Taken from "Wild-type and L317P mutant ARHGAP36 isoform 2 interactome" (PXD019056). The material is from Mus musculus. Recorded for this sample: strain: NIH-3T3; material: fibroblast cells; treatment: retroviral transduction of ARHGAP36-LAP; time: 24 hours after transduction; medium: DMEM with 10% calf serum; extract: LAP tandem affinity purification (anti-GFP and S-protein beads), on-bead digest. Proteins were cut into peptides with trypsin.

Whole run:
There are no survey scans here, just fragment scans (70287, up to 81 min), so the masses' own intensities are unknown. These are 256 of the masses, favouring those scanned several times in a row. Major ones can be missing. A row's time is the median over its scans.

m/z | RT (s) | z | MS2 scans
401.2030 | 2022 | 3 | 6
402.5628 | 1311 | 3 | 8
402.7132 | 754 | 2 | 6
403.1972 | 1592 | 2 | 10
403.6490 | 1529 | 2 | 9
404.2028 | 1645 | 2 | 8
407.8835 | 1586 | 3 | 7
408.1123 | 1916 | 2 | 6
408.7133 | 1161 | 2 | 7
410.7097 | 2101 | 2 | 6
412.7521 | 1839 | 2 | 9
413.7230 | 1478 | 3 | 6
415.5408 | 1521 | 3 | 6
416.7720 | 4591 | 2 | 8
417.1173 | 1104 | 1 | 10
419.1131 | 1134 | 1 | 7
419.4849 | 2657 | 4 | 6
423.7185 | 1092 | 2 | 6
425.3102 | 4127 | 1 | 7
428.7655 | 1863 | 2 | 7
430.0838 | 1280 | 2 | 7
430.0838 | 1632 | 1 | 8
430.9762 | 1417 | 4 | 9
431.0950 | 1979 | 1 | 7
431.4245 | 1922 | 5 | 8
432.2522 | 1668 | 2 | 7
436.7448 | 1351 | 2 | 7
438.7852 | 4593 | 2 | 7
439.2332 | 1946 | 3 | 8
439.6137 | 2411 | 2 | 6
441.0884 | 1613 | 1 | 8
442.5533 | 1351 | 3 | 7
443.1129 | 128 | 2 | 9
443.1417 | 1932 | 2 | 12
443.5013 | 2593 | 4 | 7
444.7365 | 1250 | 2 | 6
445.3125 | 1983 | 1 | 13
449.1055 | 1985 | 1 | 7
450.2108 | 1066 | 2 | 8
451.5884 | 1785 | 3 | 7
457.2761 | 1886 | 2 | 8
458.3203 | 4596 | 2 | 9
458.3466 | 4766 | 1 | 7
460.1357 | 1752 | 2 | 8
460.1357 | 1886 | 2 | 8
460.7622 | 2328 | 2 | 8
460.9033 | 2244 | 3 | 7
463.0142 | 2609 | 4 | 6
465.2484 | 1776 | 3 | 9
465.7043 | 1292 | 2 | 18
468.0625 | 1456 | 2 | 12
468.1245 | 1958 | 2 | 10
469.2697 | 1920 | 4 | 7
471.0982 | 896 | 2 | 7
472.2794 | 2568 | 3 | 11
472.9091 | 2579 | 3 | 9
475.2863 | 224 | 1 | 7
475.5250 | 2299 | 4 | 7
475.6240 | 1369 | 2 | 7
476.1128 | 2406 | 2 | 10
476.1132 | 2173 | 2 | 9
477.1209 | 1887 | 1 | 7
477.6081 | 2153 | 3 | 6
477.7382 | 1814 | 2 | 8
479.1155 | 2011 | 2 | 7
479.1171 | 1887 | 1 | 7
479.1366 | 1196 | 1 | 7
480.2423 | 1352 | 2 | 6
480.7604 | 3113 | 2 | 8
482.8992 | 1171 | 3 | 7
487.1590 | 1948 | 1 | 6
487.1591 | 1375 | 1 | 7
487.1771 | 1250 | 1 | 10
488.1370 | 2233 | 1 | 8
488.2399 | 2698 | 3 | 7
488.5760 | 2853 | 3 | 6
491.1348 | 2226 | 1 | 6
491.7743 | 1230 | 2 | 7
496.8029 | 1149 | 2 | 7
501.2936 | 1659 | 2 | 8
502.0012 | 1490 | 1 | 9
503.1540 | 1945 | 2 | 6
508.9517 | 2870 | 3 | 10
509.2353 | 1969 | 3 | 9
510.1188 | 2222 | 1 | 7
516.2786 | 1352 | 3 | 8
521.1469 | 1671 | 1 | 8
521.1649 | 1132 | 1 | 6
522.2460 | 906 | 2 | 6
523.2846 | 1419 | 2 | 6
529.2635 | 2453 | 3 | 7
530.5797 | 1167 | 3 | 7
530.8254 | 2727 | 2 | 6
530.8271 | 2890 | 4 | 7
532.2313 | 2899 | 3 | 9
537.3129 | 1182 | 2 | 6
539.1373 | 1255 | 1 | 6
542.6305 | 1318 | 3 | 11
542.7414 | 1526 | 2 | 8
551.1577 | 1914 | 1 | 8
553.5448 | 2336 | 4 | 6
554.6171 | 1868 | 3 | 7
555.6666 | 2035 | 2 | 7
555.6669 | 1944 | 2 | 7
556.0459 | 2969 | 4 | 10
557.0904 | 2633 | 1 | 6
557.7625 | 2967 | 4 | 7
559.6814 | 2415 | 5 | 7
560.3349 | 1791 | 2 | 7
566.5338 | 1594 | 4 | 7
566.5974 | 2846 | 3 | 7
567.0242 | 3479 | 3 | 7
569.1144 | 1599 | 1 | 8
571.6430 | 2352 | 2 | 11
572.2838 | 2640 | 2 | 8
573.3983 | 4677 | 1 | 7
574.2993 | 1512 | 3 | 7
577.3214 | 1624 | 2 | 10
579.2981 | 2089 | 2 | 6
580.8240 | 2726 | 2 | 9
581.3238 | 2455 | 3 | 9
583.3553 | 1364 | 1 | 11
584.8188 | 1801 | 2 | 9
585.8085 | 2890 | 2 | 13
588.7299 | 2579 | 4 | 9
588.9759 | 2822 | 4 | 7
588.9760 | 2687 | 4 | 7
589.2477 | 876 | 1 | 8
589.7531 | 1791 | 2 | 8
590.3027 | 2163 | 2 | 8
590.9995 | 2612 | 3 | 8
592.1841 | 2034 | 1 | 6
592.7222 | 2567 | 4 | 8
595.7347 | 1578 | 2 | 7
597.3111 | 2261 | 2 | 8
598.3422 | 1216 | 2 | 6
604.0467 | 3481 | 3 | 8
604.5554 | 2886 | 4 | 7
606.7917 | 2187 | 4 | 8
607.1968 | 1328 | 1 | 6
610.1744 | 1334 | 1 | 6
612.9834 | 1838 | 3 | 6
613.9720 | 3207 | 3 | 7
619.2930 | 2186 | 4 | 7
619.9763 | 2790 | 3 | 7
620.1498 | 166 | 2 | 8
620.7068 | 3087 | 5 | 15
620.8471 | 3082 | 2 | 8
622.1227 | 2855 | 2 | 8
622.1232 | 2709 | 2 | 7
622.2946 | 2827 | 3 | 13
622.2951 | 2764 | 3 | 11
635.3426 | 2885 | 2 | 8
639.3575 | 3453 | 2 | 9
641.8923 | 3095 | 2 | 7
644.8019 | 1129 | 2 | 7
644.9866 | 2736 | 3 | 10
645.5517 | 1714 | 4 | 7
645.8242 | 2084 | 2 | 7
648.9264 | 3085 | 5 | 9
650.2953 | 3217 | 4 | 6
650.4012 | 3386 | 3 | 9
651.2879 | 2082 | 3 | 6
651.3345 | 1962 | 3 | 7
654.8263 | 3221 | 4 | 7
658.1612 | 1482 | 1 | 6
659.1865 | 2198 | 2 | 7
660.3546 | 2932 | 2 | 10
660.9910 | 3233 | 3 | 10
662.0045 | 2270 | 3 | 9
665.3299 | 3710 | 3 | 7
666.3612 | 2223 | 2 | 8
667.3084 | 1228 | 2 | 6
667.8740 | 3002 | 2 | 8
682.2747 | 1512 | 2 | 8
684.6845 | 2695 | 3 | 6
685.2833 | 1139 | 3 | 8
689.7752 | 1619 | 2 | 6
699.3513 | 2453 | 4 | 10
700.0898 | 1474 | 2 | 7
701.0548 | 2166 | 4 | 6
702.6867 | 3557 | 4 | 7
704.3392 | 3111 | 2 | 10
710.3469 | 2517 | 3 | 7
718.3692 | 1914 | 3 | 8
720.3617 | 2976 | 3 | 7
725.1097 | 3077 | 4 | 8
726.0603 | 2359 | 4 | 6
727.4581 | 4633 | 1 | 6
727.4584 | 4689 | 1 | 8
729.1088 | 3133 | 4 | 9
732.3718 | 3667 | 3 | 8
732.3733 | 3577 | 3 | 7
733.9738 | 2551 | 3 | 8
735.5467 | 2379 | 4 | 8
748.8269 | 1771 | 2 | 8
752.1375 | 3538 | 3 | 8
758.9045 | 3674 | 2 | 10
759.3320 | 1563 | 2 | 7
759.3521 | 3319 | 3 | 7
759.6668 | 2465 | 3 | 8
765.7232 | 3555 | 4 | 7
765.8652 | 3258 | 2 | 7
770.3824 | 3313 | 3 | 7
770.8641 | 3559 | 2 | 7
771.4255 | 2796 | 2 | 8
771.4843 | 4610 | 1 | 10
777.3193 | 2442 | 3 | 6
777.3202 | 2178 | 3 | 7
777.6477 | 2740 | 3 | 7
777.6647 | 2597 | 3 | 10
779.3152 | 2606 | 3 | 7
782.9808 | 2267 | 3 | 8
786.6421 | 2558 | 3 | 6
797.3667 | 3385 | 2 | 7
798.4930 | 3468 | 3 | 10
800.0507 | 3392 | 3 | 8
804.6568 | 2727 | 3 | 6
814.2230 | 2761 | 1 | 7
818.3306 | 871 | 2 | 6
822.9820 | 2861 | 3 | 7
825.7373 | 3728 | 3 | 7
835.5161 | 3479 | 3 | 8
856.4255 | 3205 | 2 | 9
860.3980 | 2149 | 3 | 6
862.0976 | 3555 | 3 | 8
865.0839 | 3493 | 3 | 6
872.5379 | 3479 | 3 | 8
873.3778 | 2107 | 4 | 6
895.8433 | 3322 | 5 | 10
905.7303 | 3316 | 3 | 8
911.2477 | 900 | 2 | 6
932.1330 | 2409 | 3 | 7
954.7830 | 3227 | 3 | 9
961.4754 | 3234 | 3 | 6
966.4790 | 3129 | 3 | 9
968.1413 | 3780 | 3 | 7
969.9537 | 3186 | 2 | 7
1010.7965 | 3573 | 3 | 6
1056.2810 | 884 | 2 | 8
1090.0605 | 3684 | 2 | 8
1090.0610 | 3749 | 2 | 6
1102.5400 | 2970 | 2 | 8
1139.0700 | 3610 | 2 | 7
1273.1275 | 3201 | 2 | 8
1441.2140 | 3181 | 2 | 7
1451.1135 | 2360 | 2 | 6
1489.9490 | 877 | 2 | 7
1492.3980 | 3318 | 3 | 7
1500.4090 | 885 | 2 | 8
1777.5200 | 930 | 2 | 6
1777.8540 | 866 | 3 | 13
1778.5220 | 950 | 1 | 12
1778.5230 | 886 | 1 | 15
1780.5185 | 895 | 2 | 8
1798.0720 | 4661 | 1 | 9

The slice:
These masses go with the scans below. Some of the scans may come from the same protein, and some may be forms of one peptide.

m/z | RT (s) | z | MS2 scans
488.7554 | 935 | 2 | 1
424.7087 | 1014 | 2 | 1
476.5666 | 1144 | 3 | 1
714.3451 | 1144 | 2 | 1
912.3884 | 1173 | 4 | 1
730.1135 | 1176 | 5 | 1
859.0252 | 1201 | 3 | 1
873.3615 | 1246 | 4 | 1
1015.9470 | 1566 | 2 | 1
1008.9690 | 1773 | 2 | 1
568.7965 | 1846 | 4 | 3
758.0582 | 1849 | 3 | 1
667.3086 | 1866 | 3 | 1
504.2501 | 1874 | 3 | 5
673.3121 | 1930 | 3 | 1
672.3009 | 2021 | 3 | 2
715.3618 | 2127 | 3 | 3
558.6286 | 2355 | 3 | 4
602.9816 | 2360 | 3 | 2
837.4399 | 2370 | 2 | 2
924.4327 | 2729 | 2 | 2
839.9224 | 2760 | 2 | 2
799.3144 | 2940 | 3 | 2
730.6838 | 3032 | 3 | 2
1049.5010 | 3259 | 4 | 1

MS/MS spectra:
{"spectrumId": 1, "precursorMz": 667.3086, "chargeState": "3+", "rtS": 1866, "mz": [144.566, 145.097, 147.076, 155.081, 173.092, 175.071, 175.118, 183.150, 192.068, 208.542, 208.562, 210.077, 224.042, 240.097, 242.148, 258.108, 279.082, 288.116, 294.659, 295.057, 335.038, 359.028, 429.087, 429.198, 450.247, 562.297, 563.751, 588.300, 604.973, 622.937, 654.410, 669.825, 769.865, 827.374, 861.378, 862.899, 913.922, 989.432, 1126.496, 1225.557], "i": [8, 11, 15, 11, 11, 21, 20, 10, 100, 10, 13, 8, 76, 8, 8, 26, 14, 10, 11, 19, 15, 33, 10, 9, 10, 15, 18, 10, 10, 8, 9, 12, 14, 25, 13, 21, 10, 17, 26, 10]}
Assignment: SSTADAELVHQN[Ammonia-loss]GQEFQR [low] or SSTADAELVHQNGQ[Ammonia-loss]EFQR [very low]
The doubt is over which residue is modified.
Annotated peaks (first sequence):
mz,ion
258.108,b3-18
1126.496,y9
827.374,y14^2
175.071,b2
862.899,y15^2
175.118,y1
563.751,y9^2
989.432,y8
147.076,a2
769.865,y13^2
861.378,y7
669.825,y11^2
288.116,TAD internal
1225.557,y10
450.247,y3
429.198,DAEL internal

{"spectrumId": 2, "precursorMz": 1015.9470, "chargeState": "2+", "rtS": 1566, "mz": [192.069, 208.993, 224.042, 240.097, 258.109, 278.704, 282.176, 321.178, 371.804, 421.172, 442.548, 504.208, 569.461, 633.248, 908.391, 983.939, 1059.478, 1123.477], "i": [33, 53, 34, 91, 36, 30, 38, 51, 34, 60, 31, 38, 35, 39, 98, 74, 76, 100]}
Assignment: [Acetyl]-SQYTEKEPSVM[Oxidation]DQESSK [high]
Annotated peaks:
mz,ion
908.391,b7
240.097,b2-18
421.172,b3
321.178,y3
633.248,b5-18
504.208,b4-18
258.109,b2

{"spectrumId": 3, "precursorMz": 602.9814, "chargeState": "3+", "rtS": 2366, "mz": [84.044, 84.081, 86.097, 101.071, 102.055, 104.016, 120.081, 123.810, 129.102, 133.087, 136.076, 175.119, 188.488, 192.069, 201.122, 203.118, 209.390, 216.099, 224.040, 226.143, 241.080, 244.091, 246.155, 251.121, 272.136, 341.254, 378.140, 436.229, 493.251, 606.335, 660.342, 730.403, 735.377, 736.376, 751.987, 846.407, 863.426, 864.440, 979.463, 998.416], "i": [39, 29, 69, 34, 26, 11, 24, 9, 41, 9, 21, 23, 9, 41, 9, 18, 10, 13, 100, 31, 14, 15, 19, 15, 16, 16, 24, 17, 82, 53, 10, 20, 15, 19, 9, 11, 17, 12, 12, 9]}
Assignment: KVISSSQVDQEIGFNR [very high]
Annotated peaks:
mz,ion
493.251,y4
86.097,imm L/I
606.335,y5
84.044,imm E-18
101.071,imm Q
84.081,imm K-17
102.055,imm E
120.081,imm F
175.119,y1
730.403,b7
436.229,y3
341.254,b3
272.136,y2-17
735.377,y6
846.407,y7-17

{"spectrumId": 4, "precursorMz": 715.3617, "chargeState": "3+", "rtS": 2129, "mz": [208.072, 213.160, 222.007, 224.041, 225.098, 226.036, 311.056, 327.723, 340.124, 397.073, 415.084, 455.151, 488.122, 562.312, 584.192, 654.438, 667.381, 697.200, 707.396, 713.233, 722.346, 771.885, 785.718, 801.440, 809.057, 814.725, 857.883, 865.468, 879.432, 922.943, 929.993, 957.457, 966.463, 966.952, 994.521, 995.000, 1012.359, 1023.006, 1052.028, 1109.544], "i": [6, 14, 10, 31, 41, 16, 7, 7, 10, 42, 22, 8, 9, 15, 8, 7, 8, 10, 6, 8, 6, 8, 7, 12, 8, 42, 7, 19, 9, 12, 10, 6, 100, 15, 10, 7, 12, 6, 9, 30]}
Assignment: VISSSQVDQEIGFNRHEAK [high]
Annotated peaks:
mz,ion
966.463,y17^2
213.160,b2
922.943,y16^2
879.432,y15^2
771.885,y13^2
957.457,y17-18^2
1023.006,y18^2
722.346,y12^2

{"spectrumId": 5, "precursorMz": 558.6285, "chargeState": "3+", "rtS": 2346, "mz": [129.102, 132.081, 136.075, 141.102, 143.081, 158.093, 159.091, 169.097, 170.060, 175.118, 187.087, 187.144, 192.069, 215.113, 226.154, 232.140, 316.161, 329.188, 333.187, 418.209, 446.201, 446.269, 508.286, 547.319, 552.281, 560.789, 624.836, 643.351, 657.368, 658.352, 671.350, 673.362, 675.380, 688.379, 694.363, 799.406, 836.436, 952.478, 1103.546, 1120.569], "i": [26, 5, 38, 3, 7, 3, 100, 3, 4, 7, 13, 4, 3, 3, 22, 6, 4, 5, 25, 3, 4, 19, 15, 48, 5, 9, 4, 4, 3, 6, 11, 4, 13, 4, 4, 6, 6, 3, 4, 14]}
Assignment: AAWPKPAGGYQTITGR [very high]
Annotated peaks:
mz,ion
159.091,imm W
547.319,y5
136.075,imm Y
333.187,y3
226.154,PK internal
446.269,y4
508.286,PKPAGG internal
1120.569,y11
675.380,y6
671.350,b13^2
560.789,y11^2
175.118,y1
143.081,b2
232.140,y2
836.436,b9
658.352,y6-17
329.188,y6-18^2
552.281,y11-17^2
1103.546,y11-17
624.836,y12^2
673.362,y13^2
316.161,y3-17
446.201,PAGGY internal
141.102,PA-28 internal
952.478,y9
169.097,PA internal
158.093,y1-17
657.368,y6-18
215.113,y2-17

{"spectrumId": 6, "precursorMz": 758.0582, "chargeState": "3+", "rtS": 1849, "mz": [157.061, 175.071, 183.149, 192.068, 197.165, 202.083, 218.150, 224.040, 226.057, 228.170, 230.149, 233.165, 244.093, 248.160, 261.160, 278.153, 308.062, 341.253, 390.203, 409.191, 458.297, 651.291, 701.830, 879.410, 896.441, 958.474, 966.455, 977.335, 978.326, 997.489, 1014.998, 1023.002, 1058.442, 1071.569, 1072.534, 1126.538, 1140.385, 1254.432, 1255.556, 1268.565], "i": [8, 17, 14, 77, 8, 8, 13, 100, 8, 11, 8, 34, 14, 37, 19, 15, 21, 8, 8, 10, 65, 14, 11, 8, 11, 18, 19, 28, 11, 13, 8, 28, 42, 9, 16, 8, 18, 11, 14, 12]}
Compared with scan 4, the neutral mass is about 128.09 Da heavier. Recurring here: scan 4's y17^2 and y18^2. Shifted by that mass: that scan's b2 to 341.253 (b3 here).
Assignment: KVISSSQVDQEIGFNRHEAK [high]
Annotated peaks:
mz,ion
1023.002,y18^2
966.455,y17^2
958.474,y8
1072.534,y19^2
218.150,y2
228.170,b2
1071.569,y9
341.253,b3
Likely also present: LFEETGHEDPITK [z=2] - y2 248.160, b2 261.160, b3 390.203, y4 458.297, y8 896.441, y9 997.489, b9 1058.442, y10 1126.538

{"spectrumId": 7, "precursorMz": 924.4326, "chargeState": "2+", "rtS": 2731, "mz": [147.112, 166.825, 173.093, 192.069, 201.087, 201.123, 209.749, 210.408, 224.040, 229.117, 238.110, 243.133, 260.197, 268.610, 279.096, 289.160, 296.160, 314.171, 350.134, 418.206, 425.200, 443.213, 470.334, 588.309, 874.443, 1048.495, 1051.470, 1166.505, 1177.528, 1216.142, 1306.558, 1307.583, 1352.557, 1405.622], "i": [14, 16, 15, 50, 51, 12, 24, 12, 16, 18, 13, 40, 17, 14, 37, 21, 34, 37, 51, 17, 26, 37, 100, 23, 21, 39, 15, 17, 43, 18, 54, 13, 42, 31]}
Assignment: EALEVEEC[Propionamide]SSDDPIIK [very high]
Annotated peaks:
mz,ion
470.334,y4
201.087,b2
1177.528,y10
243.133,LE internal
1048.495,y9
314.171,b3
443.213,b4
296.160,b3-18
425.200,b4-18
874.443,y8
229.117,EV internal
260.197,y2
173.093,a2
147.112,y1
201.123,EV-28 internal
Likely also present: YDAFGEDSSSAMGIENR [z=2] - b2 279.096, y2 289.160, b3 350.134, y3 418.206, y5 588.309, y11 1166.505

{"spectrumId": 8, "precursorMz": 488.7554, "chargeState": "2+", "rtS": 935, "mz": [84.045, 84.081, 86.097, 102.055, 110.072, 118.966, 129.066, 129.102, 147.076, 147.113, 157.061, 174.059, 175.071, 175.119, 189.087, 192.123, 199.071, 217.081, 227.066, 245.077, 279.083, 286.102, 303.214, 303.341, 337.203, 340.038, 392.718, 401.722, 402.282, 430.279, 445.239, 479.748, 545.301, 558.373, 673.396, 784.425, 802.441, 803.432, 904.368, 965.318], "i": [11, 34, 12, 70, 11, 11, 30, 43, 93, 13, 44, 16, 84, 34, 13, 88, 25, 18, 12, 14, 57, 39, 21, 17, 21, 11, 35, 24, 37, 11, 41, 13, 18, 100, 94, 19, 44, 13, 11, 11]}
Assignment: SSEDGVVRK [very high]
Annotated peaks:
mz,ion
558.373,y5
673.396,y6
147.076,a2
175.071,b2
102.055,imm E
802.441,y7
157.061,b2-18
129.102,y1-18
445.239,y8^2
286.102,b3-18
402.282,y3
392.718,y7-18^2
84.081,imm K-17
199.071,SE-18 internal
401.722,y7^2
303.214,y2
337.203,y6^2
784.425,y7-18
217.081,SE internal
245.077,ED internal
189.087,SE-28 internal
479.748,precursor-18^2
147.113,y1
227.066,ED-18 internal
84.045,imm E-18

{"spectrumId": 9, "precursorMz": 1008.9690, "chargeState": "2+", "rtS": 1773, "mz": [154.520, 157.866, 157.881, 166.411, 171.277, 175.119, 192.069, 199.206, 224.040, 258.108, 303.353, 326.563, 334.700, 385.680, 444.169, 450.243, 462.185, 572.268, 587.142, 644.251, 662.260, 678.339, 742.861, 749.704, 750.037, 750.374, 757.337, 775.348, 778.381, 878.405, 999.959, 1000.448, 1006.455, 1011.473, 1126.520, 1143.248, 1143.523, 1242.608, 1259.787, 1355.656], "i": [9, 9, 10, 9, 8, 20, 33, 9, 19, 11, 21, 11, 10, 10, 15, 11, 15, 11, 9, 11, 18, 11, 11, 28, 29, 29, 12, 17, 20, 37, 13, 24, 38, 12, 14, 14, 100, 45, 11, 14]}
Assignment: SSTADAELVHQNGQEFQR [very high]
Annotated peaks:
mz,ion
1143.523,y9
1242.608,y10
1006.455,y8
878.405,y7
1000.448,precursor-17^2
175.119,y1
778.381,y13^2
662.260,b7
775.348,b8
462.185,b5
444.169,b5-18
1126.520,y9-17
1355.656,y11
999.959,precursor-18^2
1011.473,b10
757.337,b8-18
678.339,y11^2
572.268,y9^2
258.108,b3-18
742.861,y12^2
644.251,b7-18
450.243,y3

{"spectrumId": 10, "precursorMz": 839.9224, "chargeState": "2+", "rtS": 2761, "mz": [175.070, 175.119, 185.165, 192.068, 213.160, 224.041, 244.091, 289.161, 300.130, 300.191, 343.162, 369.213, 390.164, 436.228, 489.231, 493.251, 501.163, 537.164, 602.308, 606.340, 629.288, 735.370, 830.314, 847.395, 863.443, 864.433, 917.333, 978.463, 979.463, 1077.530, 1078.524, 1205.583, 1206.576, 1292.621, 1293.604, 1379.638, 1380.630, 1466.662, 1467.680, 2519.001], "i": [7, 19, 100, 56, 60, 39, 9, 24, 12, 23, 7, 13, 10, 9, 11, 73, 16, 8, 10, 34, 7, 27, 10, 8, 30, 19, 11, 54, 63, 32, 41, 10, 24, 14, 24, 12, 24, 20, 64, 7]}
Relative to scan 3, this peptide measures about 128.09 Da lighter. Recurring here: that scan's y1, y3, y4, y5 and y6. Shifted by that mass: scan 3's b3 to 213.160 (b2 here), b7 to 602.308 (b6 here).
Assignment: VISSSQVDQEIGFNR [very high]
Annotated peaks:
mz,ion
185.165,a2
493.251,y4
979.463,y8 iso1
213.160,b2
978.463,y8
1078.524,y9 iso1
606.340,y5
1077.530,y9
863.443,y7
735.370,y6
289.161,y2
300.191,b3
175.119,y1
1292.621,y11
369.213,b4-18
1379.638,y12
602.308,b6
1205.583,y10
390.164,SSSQ internal
436.228,y3
244.091,DQ internal
175.070,SS internal
343.162,QVD internal

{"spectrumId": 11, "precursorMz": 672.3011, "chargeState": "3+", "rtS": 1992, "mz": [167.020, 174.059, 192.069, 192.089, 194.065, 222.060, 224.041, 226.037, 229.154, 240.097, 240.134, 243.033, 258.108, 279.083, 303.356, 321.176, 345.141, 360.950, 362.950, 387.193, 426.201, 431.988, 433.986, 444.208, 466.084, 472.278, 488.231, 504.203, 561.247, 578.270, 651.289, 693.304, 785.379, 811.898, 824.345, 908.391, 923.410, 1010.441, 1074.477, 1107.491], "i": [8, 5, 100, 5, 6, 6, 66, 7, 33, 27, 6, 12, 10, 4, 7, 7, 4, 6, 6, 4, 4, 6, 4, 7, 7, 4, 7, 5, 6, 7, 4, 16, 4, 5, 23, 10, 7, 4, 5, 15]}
Relative to scan 2, this peptide measures about 16.00 Da lighter. Shared peaks include that scan's b2, b7 and y3.
Assignment: [Acetyl]-SQYTEKEPSVMDQESSK [very high]
Annotated peaks:
mz,ion
240.097,b2-18
824.345,y7
693.304,y6
1107.491,y10
258.108,b2
908.391,b7
321.176,y3
488.231,TEKE internal
578.270,y5
923.410,y8
561.247,y5-17
1074.477,b9-18
504.203,b4-18
345.141,QES internal
1010.441,y9

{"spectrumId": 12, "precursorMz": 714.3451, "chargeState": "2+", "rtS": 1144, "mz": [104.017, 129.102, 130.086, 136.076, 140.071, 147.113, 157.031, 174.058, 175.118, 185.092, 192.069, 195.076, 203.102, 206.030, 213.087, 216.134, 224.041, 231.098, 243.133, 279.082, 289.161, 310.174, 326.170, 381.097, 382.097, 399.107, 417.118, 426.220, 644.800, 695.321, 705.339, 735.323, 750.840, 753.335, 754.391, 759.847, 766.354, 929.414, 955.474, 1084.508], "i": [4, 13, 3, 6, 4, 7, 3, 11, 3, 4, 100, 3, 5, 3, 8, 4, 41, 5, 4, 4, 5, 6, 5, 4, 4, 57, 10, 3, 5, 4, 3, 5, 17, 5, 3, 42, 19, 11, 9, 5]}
Assignment: ETLESNTNLHNR [high]
Annotated peaks:
mz,ion
955.474,y8
213.087,b2-18
231.098,b2
203.102,a2
326.170,b3-18
1084.508,y9
289.161,y2
705.339,precursor-18^2
426.220,y3
175.118,y1
754.391,y6

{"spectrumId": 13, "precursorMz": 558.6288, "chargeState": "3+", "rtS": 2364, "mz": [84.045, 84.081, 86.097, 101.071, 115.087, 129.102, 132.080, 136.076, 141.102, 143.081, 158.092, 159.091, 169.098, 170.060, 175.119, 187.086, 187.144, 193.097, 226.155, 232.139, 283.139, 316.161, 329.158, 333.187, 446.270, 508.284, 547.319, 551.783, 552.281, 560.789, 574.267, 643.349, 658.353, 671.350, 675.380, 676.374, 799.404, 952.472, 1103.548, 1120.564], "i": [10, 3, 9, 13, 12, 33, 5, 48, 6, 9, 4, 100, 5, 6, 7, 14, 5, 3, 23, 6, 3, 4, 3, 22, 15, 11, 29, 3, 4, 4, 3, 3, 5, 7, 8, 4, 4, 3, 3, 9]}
Same precursor as scan 5 and at about the same time. Recurring here: scan 5's y2, y3, y4, y5, y6, y9, y11 and y11^2.
Assignment: AAWPKPAGGYQTITGR [very high]
Annotated peaks:
mz,ion
159.091,imm W
136.076,imm Y
547.319,y5
226.155,PK internal
333.187,y3
446.270,y4
101.071,imm Q
115.087,a2
508.284,PKPAGG internal
84.045,imm Q-17
86.097,imm L/I
143.081,b2
1120.564,y11
675.380,y6
175.119,y1
671.350,b13^2
232.139,y2
141.102,PA-28 internal
658.353,y6-17
169.098,PA internal
560.789,y11^2
316.161,y3-17
158.092,y1-17
552.281,y11-17^2
84.081,imm K-17
329.158,b3
551.783,y11-18^2
283.139,PAGG internal
952.472,y9
1103.548,y11-17

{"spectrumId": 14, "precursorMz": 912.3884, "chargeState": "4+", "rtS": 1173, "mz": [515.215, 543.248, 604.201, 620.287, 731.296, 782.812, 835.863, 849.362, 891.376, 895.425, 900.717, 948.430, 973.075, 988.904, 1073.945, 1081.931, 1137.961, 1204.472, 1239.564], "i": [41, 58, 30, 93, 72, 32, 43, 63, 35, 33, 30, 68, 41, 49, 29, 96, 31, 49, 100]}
Assignment: RQDDTDQGRQTENSTEDADC[Propionamide]APGHVEQNTSDR [high]
Annotated peaks:
mz,ion
1239.564,y11
1081.931,b19^2
620.287,y11^2
731.296,b6
948.430,y8
849.362,y7
543.248,y9^2
988.904,b17^2
1204.472,b21^2
835.863,y15^2
515.215,b4

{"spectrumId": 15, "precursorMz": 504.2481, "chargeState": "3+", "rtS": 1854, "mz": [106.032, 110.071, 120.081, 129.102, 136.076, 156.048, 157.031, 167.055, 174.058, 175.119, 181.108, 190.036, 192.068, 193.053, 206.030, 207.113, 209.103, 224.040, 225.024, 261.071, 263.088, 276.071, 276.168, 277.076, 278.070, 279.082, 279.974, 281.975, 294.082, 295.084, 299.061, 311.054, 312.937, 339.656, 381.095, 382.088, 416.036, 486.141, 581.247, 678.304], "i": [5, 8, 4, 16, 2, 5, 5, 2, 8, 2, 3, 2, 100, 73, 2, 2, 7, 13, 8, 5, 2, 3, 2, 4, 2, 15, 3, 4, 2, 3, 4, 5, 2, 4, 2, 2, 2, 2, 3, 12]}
Assignment: HAYVSFKPC[Propionamide]MTR [high]
Annotated peaks:
mz,ion
678.304,y5
110.071,imm H
209.103,b2
339.656,y5^2
120.081,imm F
181.108,a2
581.247,y4
175.119,y1
136.076,imm Y
276.168,y2

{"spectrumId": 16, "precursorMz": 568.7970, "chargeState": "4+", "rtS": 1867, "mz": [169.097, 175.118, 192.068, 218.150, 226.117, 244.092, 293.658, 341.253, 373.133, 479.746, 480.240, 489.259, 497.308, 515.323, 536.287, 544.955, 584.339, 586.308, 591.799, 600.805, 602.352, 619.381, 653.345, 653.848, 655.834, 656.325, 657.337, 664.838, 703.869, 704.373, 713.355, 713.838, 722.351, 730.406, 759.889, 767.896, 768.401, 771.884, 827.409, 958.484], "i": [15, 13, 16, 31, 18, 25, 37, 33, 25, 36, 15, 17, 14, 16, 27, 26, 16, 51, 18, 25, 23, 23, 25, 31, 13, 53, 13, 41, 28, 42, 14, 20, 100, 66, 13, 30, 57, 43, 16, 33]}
The same neutral mass as scan 6, in a different charge state and at about the same time. Recurring here: that scan's b3, y2 and y8.
Assignment: KVISSSQVDQEIGFNRHEAK [very high]
Annotated peaks:
mz,ion
722.351,y12^2
730.406,b7
656.325,y11-17^2
771.884,y13^2
664.838,y11^2
479.746,y8^2
341.253,b3
958.484,y8
218.150,y2
536.287,y9^2
600.805,y10^2
244.092,DQ internal
373.133,DQE internal
602.352,b6
713.838,y12-17^2
591.799,y10-18^2
827.409,y14-17^2
515.323,b5
584.339,b6-18
713.355,y12-18^2
497.308,b5-18
655.834,y11-18^2
759.889,b14^2

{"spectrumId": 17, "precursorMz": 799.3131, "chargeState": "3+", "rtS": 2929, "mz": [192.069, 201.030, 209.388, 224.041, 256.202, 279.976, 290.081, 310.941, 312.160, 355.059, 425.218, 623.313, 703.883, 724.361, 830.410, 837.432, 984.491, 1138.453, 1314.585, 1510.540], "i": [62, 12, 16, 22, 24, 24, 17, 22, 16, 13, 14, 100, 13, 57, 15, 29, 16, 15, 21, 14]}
Assignment: C[Propionamide]DDYDGDHDC[Propionamide]MFLTPTYSR [high]
Annotated peaks:
mz,ion
623.313,y5
724.361,y6
290.081,b2
312.160,y5^2
425.218,y3

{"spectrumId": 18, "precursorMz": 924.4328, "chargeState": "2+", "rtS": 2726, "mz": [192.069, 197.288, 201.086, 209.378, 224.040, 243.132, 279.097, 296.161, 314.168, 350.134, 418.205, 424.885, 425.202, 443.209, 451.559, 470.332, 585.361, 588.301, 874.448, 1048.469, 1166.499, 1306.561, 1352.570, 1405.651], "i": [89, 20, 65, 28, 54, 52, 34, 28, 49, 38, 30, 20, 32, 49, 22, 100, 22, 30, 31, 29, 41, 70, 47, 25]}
Same precursor as scan 7 and at about the same time. Shared peaks include that scan's b2, b3, b4, y4 and y8.
Assignment: EALEVEEC[Propionamide]SSDDPIIK [high]
Annotated peaks:
mz,ion
470.332,y4
1306.561,y11
201.086,b2
243.132,LE internal
314.168,b3
443.209,b4
425.202,b4-18
874.448,y8
296.161,b3-18
1405.651,y12
585.361,y5
Likely also present: YDAFGEDSSSAMGIENR [z=2] - b2 279.097, b3 350.134, y3 418.205, y11 1166.499, y13 1352.570

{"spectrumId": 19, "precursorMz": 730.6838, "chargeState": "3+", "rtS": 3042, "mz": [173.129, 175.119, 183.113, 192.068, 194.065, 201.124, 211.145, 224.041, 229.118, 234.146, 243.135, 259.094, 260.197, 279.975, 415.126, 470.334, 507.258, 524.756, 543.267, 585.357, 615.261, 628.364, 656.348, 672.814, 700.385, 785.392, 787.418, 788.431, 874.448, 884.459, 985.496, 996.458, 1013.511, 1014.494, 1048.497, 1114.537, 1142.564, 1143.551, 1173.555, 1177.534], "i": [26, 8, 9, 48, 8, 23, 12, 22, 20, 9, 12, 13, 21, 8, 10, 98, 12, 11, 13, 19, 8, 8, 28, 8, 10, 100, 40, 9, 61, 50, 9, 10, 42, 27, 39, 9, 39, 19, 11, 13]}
Relative to scan 18, the neutral mass is about 342.18 Da heavier. Shared peaks include scan 18's y4, y5 and y8. Moved by the same mass: scan 18's b2 to 543.267 (b4 here), b3 to 656.348 (b5 here), b4 to 785.392 (b6 here).
Assignment: WREALEVEEC[Propionamide]SSDDPIIK [very high]
Annotated peaks:
mz,ion
785.392,b6
470.334,y4
874.448,y8
884.459,b7
1013.511,b8
787.418,y7
1142.564,b9
1048.497,y9
656.348,b5
201.124,EV-28 internal
260.197,y2
229.118,EV internal
585.357,y5
543.267,b4
259.094,EE internal
1177.534,y10
507.258,b8^2
211.145,PI internal
243.135,LE internal
524.756,y9^2
700.385,y6

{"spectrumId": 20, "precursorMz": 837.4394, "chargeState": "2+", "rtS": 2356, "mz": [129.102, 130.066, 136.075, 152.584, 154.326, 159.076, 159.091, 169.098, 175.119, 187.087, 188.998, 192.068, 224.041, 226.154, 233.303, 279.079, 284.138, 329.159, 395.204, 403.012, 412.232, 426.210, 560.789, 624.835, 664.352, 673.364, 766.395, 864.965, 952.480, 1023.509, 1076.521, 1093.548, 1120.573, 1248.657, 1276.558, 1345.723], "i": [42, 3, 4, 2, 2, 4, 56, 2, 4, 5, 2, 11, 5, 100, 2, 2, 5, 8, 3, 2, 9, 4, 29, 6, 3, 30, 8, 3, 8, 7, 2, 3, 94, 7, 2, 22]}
Same neutral mass as scan 13, at another charge and at about the same time. Shared peaks include that scan's b3, y1, y9, y11 and y11^2.
Assignment: AAWPKPAGGYQTITGR [high]
Annotated peaks:
mz,ion
226.154,PK internal
1120.573,y11
159.091,imm W
673.364,y13^2
560.789,y11^2
1345.723,y13
412.232,WPK internal
952.480,y9
766.395,y14^2
329.159,b3
1248.657,y12
1023.509,y10
624.835,y12^2
284.138,WP internal
175.119,y1
426.210,b4
159.076,TG internal
136.075,imm Y
664.352,y13-18^2
169.098,PA internal

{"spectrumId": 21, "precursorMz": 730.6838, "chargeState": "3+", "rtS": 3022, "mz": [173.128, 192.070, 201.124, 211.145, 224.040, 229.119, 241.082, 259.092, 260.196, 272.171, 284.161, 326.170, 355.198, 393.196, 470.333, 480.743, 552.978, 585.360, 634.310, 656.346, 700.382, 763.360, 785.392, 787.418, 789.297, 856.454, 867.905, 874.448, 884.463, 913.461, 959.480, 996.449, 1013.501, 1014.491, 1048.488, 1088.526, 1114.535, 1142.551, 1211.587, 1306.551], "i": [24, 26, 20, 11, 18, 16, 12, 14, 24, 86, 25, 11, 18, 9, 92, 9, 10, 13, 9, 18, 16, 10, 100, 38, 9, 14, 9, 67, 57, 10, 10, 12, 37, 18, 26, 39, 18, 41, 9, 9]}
Same precursor as scan 19 and at about the same time. The peaks in common include scan 19's b9, y2, y4, y5, y6, y7, y8 and y9.
Assignment: WREALEVEEC[Propionamide]SSDDPIIK [very high]
Annotated peaks:
mz,ion
785.392,b6
470.333,y4
874.448,y8
884.463,b7
1142.551,b9
787.418,y7
1013.501,b8
1048.488,y9
260.196,y2
201.124,EV-28 internal
656.346,b5
229.119,EV internal
700.382,y6
259.092,EE internal
585.360,y5
241.082,EE-18 internal
211.145,PI internal
326.170,DPI internal
393.196,b6^2

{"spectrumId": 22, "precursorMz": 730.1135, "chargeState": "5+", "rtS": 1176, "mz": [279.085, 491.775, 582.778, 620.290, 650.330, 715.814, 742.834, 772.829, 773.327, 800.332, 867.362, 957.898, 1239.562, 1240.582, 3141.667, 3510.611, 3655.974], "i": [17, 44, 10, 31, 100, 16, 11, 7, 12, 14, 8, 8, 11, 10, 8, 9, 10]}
Assignment: RQDDTDQGRQTENSTEDADC[Propionamide]APGHVEQNTSDR [low]
Annotated peaks:
mz,ion
620.290,y11^2
715.814,b12^2
800.332,y14^2
773.327,b13^2 iso1
742.834,y13^2
1239.562,y11
957.898,y17^2
772.829,b13^2

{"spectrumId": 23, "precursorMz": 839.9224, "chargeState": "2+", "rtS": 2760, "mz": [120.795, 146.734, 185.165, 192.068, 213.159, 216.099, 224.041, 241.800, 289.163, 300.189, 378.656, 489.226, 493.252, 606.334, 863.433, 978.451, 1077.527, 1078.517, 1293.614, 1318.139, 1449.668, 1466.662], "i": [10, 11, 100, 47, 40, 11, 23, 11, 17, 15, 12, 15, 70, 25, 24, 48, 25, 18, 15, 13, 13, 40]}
The same precursor as scan 10 and at about the same time. The peaks in common include that scan's b2, b3, y2, y4, y5, y7, y8 and y9.
Assignment: VISSSQVDQEIGFNR [very high]
Annotated peaks:
mz,ion
185.165,a2
493.252,y4
978.451,y8
213.159,b2
1466.662,y13
606.334,y5
1077.527,y9
863.433,y7
289.163,y2
300.189,b3
1449.668,y13-17
216.099,SQ internal

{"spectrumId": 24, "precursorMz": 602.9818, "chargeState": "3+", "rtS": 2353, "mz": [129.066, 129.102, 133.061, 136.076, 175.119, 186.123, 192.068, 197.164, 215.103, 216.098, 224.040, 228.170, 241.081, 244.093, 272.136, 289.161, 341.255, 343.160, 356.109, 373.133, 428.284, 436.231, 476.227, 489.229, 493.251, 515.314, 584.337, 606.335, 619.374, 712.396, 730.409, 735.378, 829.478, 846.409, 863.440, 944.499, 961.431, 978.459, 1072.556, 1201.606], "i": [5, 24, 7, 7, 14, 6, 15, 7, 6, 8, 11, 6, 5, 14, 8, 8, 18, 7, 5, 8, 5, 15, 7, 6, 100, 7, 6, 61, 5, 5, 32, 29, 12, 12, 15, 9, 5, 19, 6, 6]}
The same precursor as scan 3 and at about the same time. Shared peaks include scan 3's b3, b7, y1, y3, y4, y5 and y6.
Assignment: KVISSSQVDQEIGFNR [very high]
Annotated peaks:
mz,ion
493.251,y4
606.335,y5
730.409,b7
735.378,y6
978.459,y8
341.255,b3
436.231,y3
863.440,y7
244.093,DQ internal
175.119,y1
829.478,b8
846.409,y7-17
944.499,b9
289.161,y2
373.133,DQE internal
216.098,SQ internal
272.136,y2-17
515.314,b5
476.227,y4-17
343.160,QVD internal
584.337,b6-18
215.103,VD internal
1072.556,b10
1201.606,b11
228.170,b2
961.431,y8-17
712.396,b7-18
428.284,b4

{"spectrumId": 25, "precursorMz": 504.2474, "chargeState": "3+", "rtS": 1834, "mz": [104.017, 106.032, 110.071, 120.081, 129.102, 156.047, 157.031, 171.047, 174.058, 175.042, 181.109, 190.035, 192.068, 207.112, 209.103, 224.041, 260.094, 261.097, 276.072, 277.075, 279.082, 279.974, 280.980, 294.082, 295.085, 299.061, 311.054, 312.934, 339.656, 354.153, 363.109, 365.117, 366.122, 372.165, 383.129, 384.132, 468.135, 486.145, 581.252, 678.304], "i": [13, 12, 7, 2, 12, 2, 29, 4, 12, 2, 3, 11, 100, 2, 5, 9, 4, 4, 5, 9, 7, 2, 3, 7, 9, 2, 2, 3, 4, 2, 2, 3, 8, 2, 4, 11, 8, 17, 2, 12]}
Same precursor as scan 15 and at about the same time. The peaks in common include scan 15's b2, y4, y5 and y5^2.
Assignment: HAYVSFKPC[Propionamide]MTR [high]
Annotated peaks:
mz,ion
678.304,y5
110.071,imm H
209.103,b2
339.656,y5^2
181.109,a2
581.252,y4
354.153,b3-18
372.165,b3
120.081,imm F

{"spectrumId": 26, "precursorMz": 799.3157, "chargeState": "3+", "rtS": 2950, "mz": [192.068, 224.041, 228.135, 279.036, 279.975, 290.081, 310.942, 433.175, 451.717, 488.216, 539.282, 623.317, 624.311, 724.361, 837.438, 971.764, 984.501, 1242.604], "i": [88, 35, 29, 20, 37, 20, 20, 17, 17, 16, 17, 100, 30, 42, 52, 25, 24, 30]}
Same precursor as scan 17 and at about the same time. Shared peaks include scan 17's b2, y5 and y6.
Assignment: C[Propionamide]DDYDGDHDC[Propionamide]MFLTPTYSR [high]
Annotated peaks:
mz,ion
623.317,y5
837.438,y7
724.361,y6
984.501,y8
290.081,b2

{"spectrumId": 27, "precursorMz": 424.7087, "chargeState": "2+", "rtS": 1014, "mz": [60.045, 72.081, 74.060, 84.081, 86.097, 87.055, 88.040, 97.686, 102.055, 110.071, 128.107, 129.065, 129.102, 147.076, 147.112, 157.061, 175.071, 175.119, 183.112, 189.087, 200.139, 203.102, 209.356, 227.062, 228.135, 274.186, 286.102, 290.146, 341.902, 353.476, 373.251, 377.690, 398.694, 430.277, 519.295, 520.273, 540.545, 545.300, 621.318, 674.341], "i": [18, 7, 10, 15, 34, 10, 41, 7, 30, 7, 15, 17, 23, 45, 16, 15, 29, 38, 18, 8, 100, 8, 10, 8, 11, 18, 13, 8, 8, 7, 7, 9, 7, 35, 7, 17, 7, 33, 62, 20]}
Against scan 8, the neutral mass is about 128.09 Da lighter. The peaks in common include that scan's b2. Moved by the same mass: that scan's y2 to 175.119 (y1 here), y3 to 274.186 (y2 here), y5 to 430.277 (y4 here), y6 to 545.300 (y5 here), y7 to 674.341 (y6 here).
Assignment: SSEDGVVR [very high]
Annotated peaks:
mz,ion
147.076,a2
88.040,imm D
175.119,y1
430.277,y4
545.300,y5
102.055,imm E
175.071,b2
674.341,y6
60.045,a1
274.186,y2
157.061,b2-18
286.102,b3-18
72.081,imm V
373.251,y3

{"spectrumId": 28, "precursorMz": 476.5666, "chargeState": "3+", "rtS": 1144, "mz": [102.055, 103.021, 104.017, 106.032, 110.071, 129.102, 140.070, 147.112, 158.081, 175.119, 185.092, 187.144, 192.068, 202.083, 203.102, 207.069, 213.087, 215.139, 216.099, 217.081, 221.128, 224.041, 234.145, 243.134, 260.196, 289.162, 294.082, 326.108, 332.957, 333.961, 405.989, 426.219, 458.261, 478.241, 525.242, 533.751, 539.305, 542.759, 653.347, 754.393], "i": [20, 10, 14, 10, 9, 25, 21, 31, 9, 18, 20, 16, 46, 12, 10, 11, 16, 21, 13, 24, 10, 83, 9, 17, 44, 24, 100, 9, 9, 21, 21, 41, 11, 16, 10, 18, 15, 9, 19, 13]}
Same neutral mass as scan 12, in a different charge state and at about the same time. Recurring here: scan 12's y1, y2, y3 and y6.
Assignment: ETLESNTNLHNR [very high]
Annotated peaks:
mz,ion
426.219,y3
289.162,y2
102.055,a1
653.347,y5
533.751,y9-18^2
175.119,y1
213.087,b2-18
478.241,y8^2
539.305,y4
754.393,y6
203.102,a2
110.071,imm H
542.759,y9^2

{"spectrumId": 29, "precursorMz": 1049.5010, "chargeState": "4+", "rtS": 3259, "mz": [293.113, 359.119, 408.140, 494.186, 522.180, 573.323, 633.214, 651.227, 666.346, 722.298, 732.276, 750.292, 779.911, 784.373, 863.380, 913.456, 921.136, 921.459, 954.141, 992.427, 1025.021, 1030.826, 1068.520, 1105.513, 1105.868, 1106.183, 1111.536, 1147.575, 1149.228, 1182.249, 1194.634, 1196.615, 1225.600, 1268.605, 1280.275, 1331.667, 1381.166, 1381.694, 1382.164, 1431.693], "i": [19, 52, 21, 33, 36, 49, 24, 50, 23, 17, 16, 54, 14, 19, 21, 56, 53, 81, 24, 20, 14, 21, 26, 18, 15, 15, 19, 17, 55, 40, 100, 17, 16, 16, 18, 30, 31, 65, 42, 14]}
Assignment: AGDDYEVLELDDVPKENTSGSSSLDQVHPALPNEPTVEK [high]
Annotated peaks:
mz,ion
1194.634,y11
913.456,y8
1149.228,y32^3
750.292,b7
921.136,y26^3
359.119,b4
651.227,b6
573.323,y5
1182.249,y33^3
522.180,b5
494.186,a5
1381.166,y26^2
1331.667,y12
1068.520,y30^3
954.141,y27^3
633.214,b6-18
666.346,y12^2
408.140,DYE internal
863.380,b8
1030.826,y29^3
992.427,b9
293.113,YE internal
1111.536,y31^3
1105.513,b10
722.298,a7
1268.605,y24^2
732.276,b7-18
779.911,y14^2

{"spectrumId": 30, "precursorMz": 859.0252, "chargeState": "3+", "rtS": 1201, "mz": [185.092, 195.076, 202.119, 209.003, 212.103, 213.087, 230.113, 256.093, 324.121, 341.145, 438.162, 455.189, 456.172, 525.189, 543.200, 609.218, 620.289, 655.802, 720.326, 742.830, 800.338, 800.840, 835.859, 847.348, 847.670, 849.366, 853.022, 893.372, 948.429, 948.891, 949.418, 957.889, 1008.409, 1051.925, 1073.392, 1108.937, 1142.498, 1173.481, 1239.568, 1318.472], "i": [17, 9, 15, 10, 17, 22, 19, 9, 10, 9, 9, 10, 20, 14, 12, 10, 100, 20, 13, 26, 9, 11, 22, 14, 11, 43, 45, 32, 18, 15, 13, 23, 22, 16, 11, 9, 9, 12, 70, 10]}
Compared with scan 14, this peptide measures about 1071.47 Da lighter. Shared peaks include scan 14's y7, y8, y11, y11^2 and y15^2.
Assignment: QTENSTEDADC[Propionamide]APGHVEQNTSDR [very high]
Annotated peaks:
mz,ion
620.289,y11^2
1239.568,y11
853.022,precursor-18^3
849.366,y7
893.372,y16^2
742.830,y13^2
957.889,y17^2
835.859,y15^2
213.087,b2-17
1008.409,y18^2
655.802,y12^2
456.172,b4-17
230.113,b2
948.429,y8
212.103,b2-18
1051.925,y19^2
202.119,a2
948.891,y17-18^2
720.326,y6
1173.481,y21^2
543.200,b5-17
800.840,y14^2 iso1
1073.392,b10-18
455.189,b4-18
1318.472,b12-18
341.145,b3-18
1108.937,y20^2
1142.498,y10
800.338,y14^2

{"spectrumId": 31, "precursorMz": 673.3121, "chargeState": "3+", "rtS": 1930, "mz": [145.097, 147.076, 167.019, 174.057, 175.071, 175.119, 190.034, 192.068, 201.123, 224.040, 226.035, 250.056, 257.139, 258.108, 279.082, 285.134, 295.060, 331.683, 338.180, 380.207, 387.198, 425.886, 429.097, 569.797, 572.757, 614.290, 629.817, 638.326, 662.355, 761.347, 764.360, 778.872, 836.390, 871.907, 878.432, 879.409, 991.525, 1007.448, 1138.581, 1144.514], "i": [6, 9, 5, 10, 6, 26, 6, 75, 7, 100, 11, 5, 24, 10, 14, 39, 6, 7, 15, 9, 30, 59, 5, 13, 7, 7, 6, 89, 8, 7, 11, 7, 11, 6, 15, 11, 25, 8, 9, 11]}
Against scan 9, the neutral mass is about 0.99 Da heavier. The peaks in common include scan 9's y1. Shifted by that mass, divided by the ion's charge: scan 9's y7 to 879.409, y8 to 1007.448, y9 to 1144.514, y9^2 to 572.757, y13^2 to 778.872.
Assignment: SSTADAELVHQN[Deamidated]GQEFQR [high]
Annotated peaks:
mz,ion
175.119,y1
836.390,y14^2
764.360,y6
1144.514,y9
879.409,y7
258.108,b3-18
147.076,a2
1007.448,y8
778.872,y13^2
572.757,y9^2
871.907,y15^2
175.071,b2

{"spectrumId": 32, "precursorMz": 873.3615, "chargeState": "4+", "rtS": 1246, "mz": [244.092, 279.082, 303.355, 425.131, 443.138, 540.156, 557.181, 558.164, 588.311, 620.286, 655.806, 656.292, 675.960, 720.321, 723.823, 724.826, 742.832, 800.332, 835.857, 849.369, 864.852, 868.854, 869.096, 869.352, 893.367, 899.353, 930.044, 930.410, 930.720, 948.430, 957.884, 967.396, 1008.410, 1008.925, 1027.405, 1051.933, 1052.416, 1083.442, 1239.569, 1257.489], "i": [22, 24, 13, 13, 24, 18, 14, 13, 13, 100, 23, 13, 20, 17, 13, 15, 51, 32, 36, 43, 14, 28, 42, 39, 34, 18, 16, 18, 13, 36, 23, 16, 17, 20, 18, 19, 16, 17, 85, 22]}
Compared with scan 14, the neutral mass is about 156.11 Da lighter. The peaks in common include scan 14's y7, y8, y11, y11^2 and y15^2.
Assignment: QDDTDQGRQTENSTEDADC[Propionamide]APGHVEQNTSDR [high]
Annotated peaks:
mz,ion
620.286,y11^2
1239.569,y11
742.832,y13^2
849.369,y7
869.096,precursor-17^4
869.352,precursor-17^4 iso1
835.857,y15^2
948.430,y8
893.367,y16^2
800.332,y14^2
868.854,precursor-18^4
443.138,b4-17
957.884,y17^2
655.806,y12^2
244.092,b2
1257.489,b11-17
1051.933,y19^2
930.410,y8-18
1027.405,b9-17
899.353,b8-17
720.321,y6
1008.410,y18^2
930.044,y25^3
557.181,b5-18
558.164,b5-17

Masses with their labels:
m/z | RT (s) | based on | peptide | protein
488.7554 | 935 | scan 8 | SSEDGVVRK | Pja2
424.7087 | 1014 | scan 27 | SSEDGVVR | Pja2
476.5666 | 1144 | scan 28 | ETLESNTNLHNR | Pja2
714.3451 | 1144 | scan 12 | ETLESNTNLHNR | Pja2
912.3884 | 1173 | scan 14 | RQDDTDQGRQTENSTEDADC[Propionamide]APGHVEQNTSDR | Pja2
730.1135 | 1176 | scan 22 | RQDDTDQGRQTENSTEDADC[Propionamide]APGHVEQNTSDR (uncertain) | Pja2, if the peptide is right
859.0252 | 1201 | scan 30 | QTENSTEDADC[Propionamide]APGHVEQNTSDR | Pja2
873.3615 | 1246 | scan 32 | QDDTDQGRQTENSTEDADC[Propionamide]APGHVEQNTSDR | Pja2
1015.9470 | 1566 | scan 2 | [Acetyl]-SQYTEKEPSVM[Oxidation]DQESSK | Pja2
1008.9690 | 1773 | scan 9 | SSTADAELVHQNGQEFQR | Pja2
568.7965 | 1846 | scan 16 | KVISSSQVDQEIGFNRHEAK | Pja2
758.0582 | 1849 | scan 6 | KVISSSQVDQEIGFNRHEAK | Pja2
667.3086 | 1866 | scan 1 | SSTADAELVHQN[Ammonia-loss]GQEFQR (only a guess) | Pja2, if the peptide is right
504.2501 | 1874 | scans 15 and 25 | HAYVSFKPC[Propionamide]MTR | Pja2
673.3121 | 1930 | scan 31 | SSTADAELVHQN[Deamidated]GQEFQR | Pja2
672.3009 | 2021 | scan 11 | [Acetyl]-SQYTEKEPSVMDQESSK | Pja2
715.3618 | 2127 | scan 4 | VISSSQVDQEIGFNRHEAK | Pja2
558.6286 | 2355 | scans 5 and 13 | AAWPKPAGGYQTITGR | Pja2
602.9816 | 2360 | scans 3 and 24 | KVISSSQVDQEIGFNR | Pja2
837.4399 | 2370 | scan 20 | AAWPKPAGGYQTITGR | Pja2
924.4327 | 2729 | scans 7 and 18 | EALEVEEC[Propionamide]SSDDPIIK | Pja2
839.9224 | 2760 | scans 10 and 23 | VISSSQVDQEIGFNR | Pja2
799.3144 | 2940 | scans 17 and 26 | C[Propionamide]DDYDGDHDC[Propionamide]MFLTPTYSR | Pja2
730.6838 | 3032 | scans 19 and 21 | WREALEVEEC[Propionamide]SSDDPIIK | Pja2
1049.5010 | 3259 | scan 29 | AGDDYEVLELDDVPKENTSGSSSLDQVHPALPNEPTVEK | Pja2

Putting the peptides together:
- Scans 2, 3, 4, 5, 6, 7, 8, 9, 10, 11, 12, 13, 14, 15, 16, 17, 18, 19, 20, 21, 23, 24, 25, 26, 27, 28, 29, 30, 31 and 32: 18 peptides of E3 ubiquitin-protein ligase Praja-2 (Pja2, Q80U04). These scans cover residues 2-34, 40-51, 59-97, 130-141, 240-266, 268-299, 317-336 and 343-379 of its 707 residues. Scans 1 and 22 may belong here too.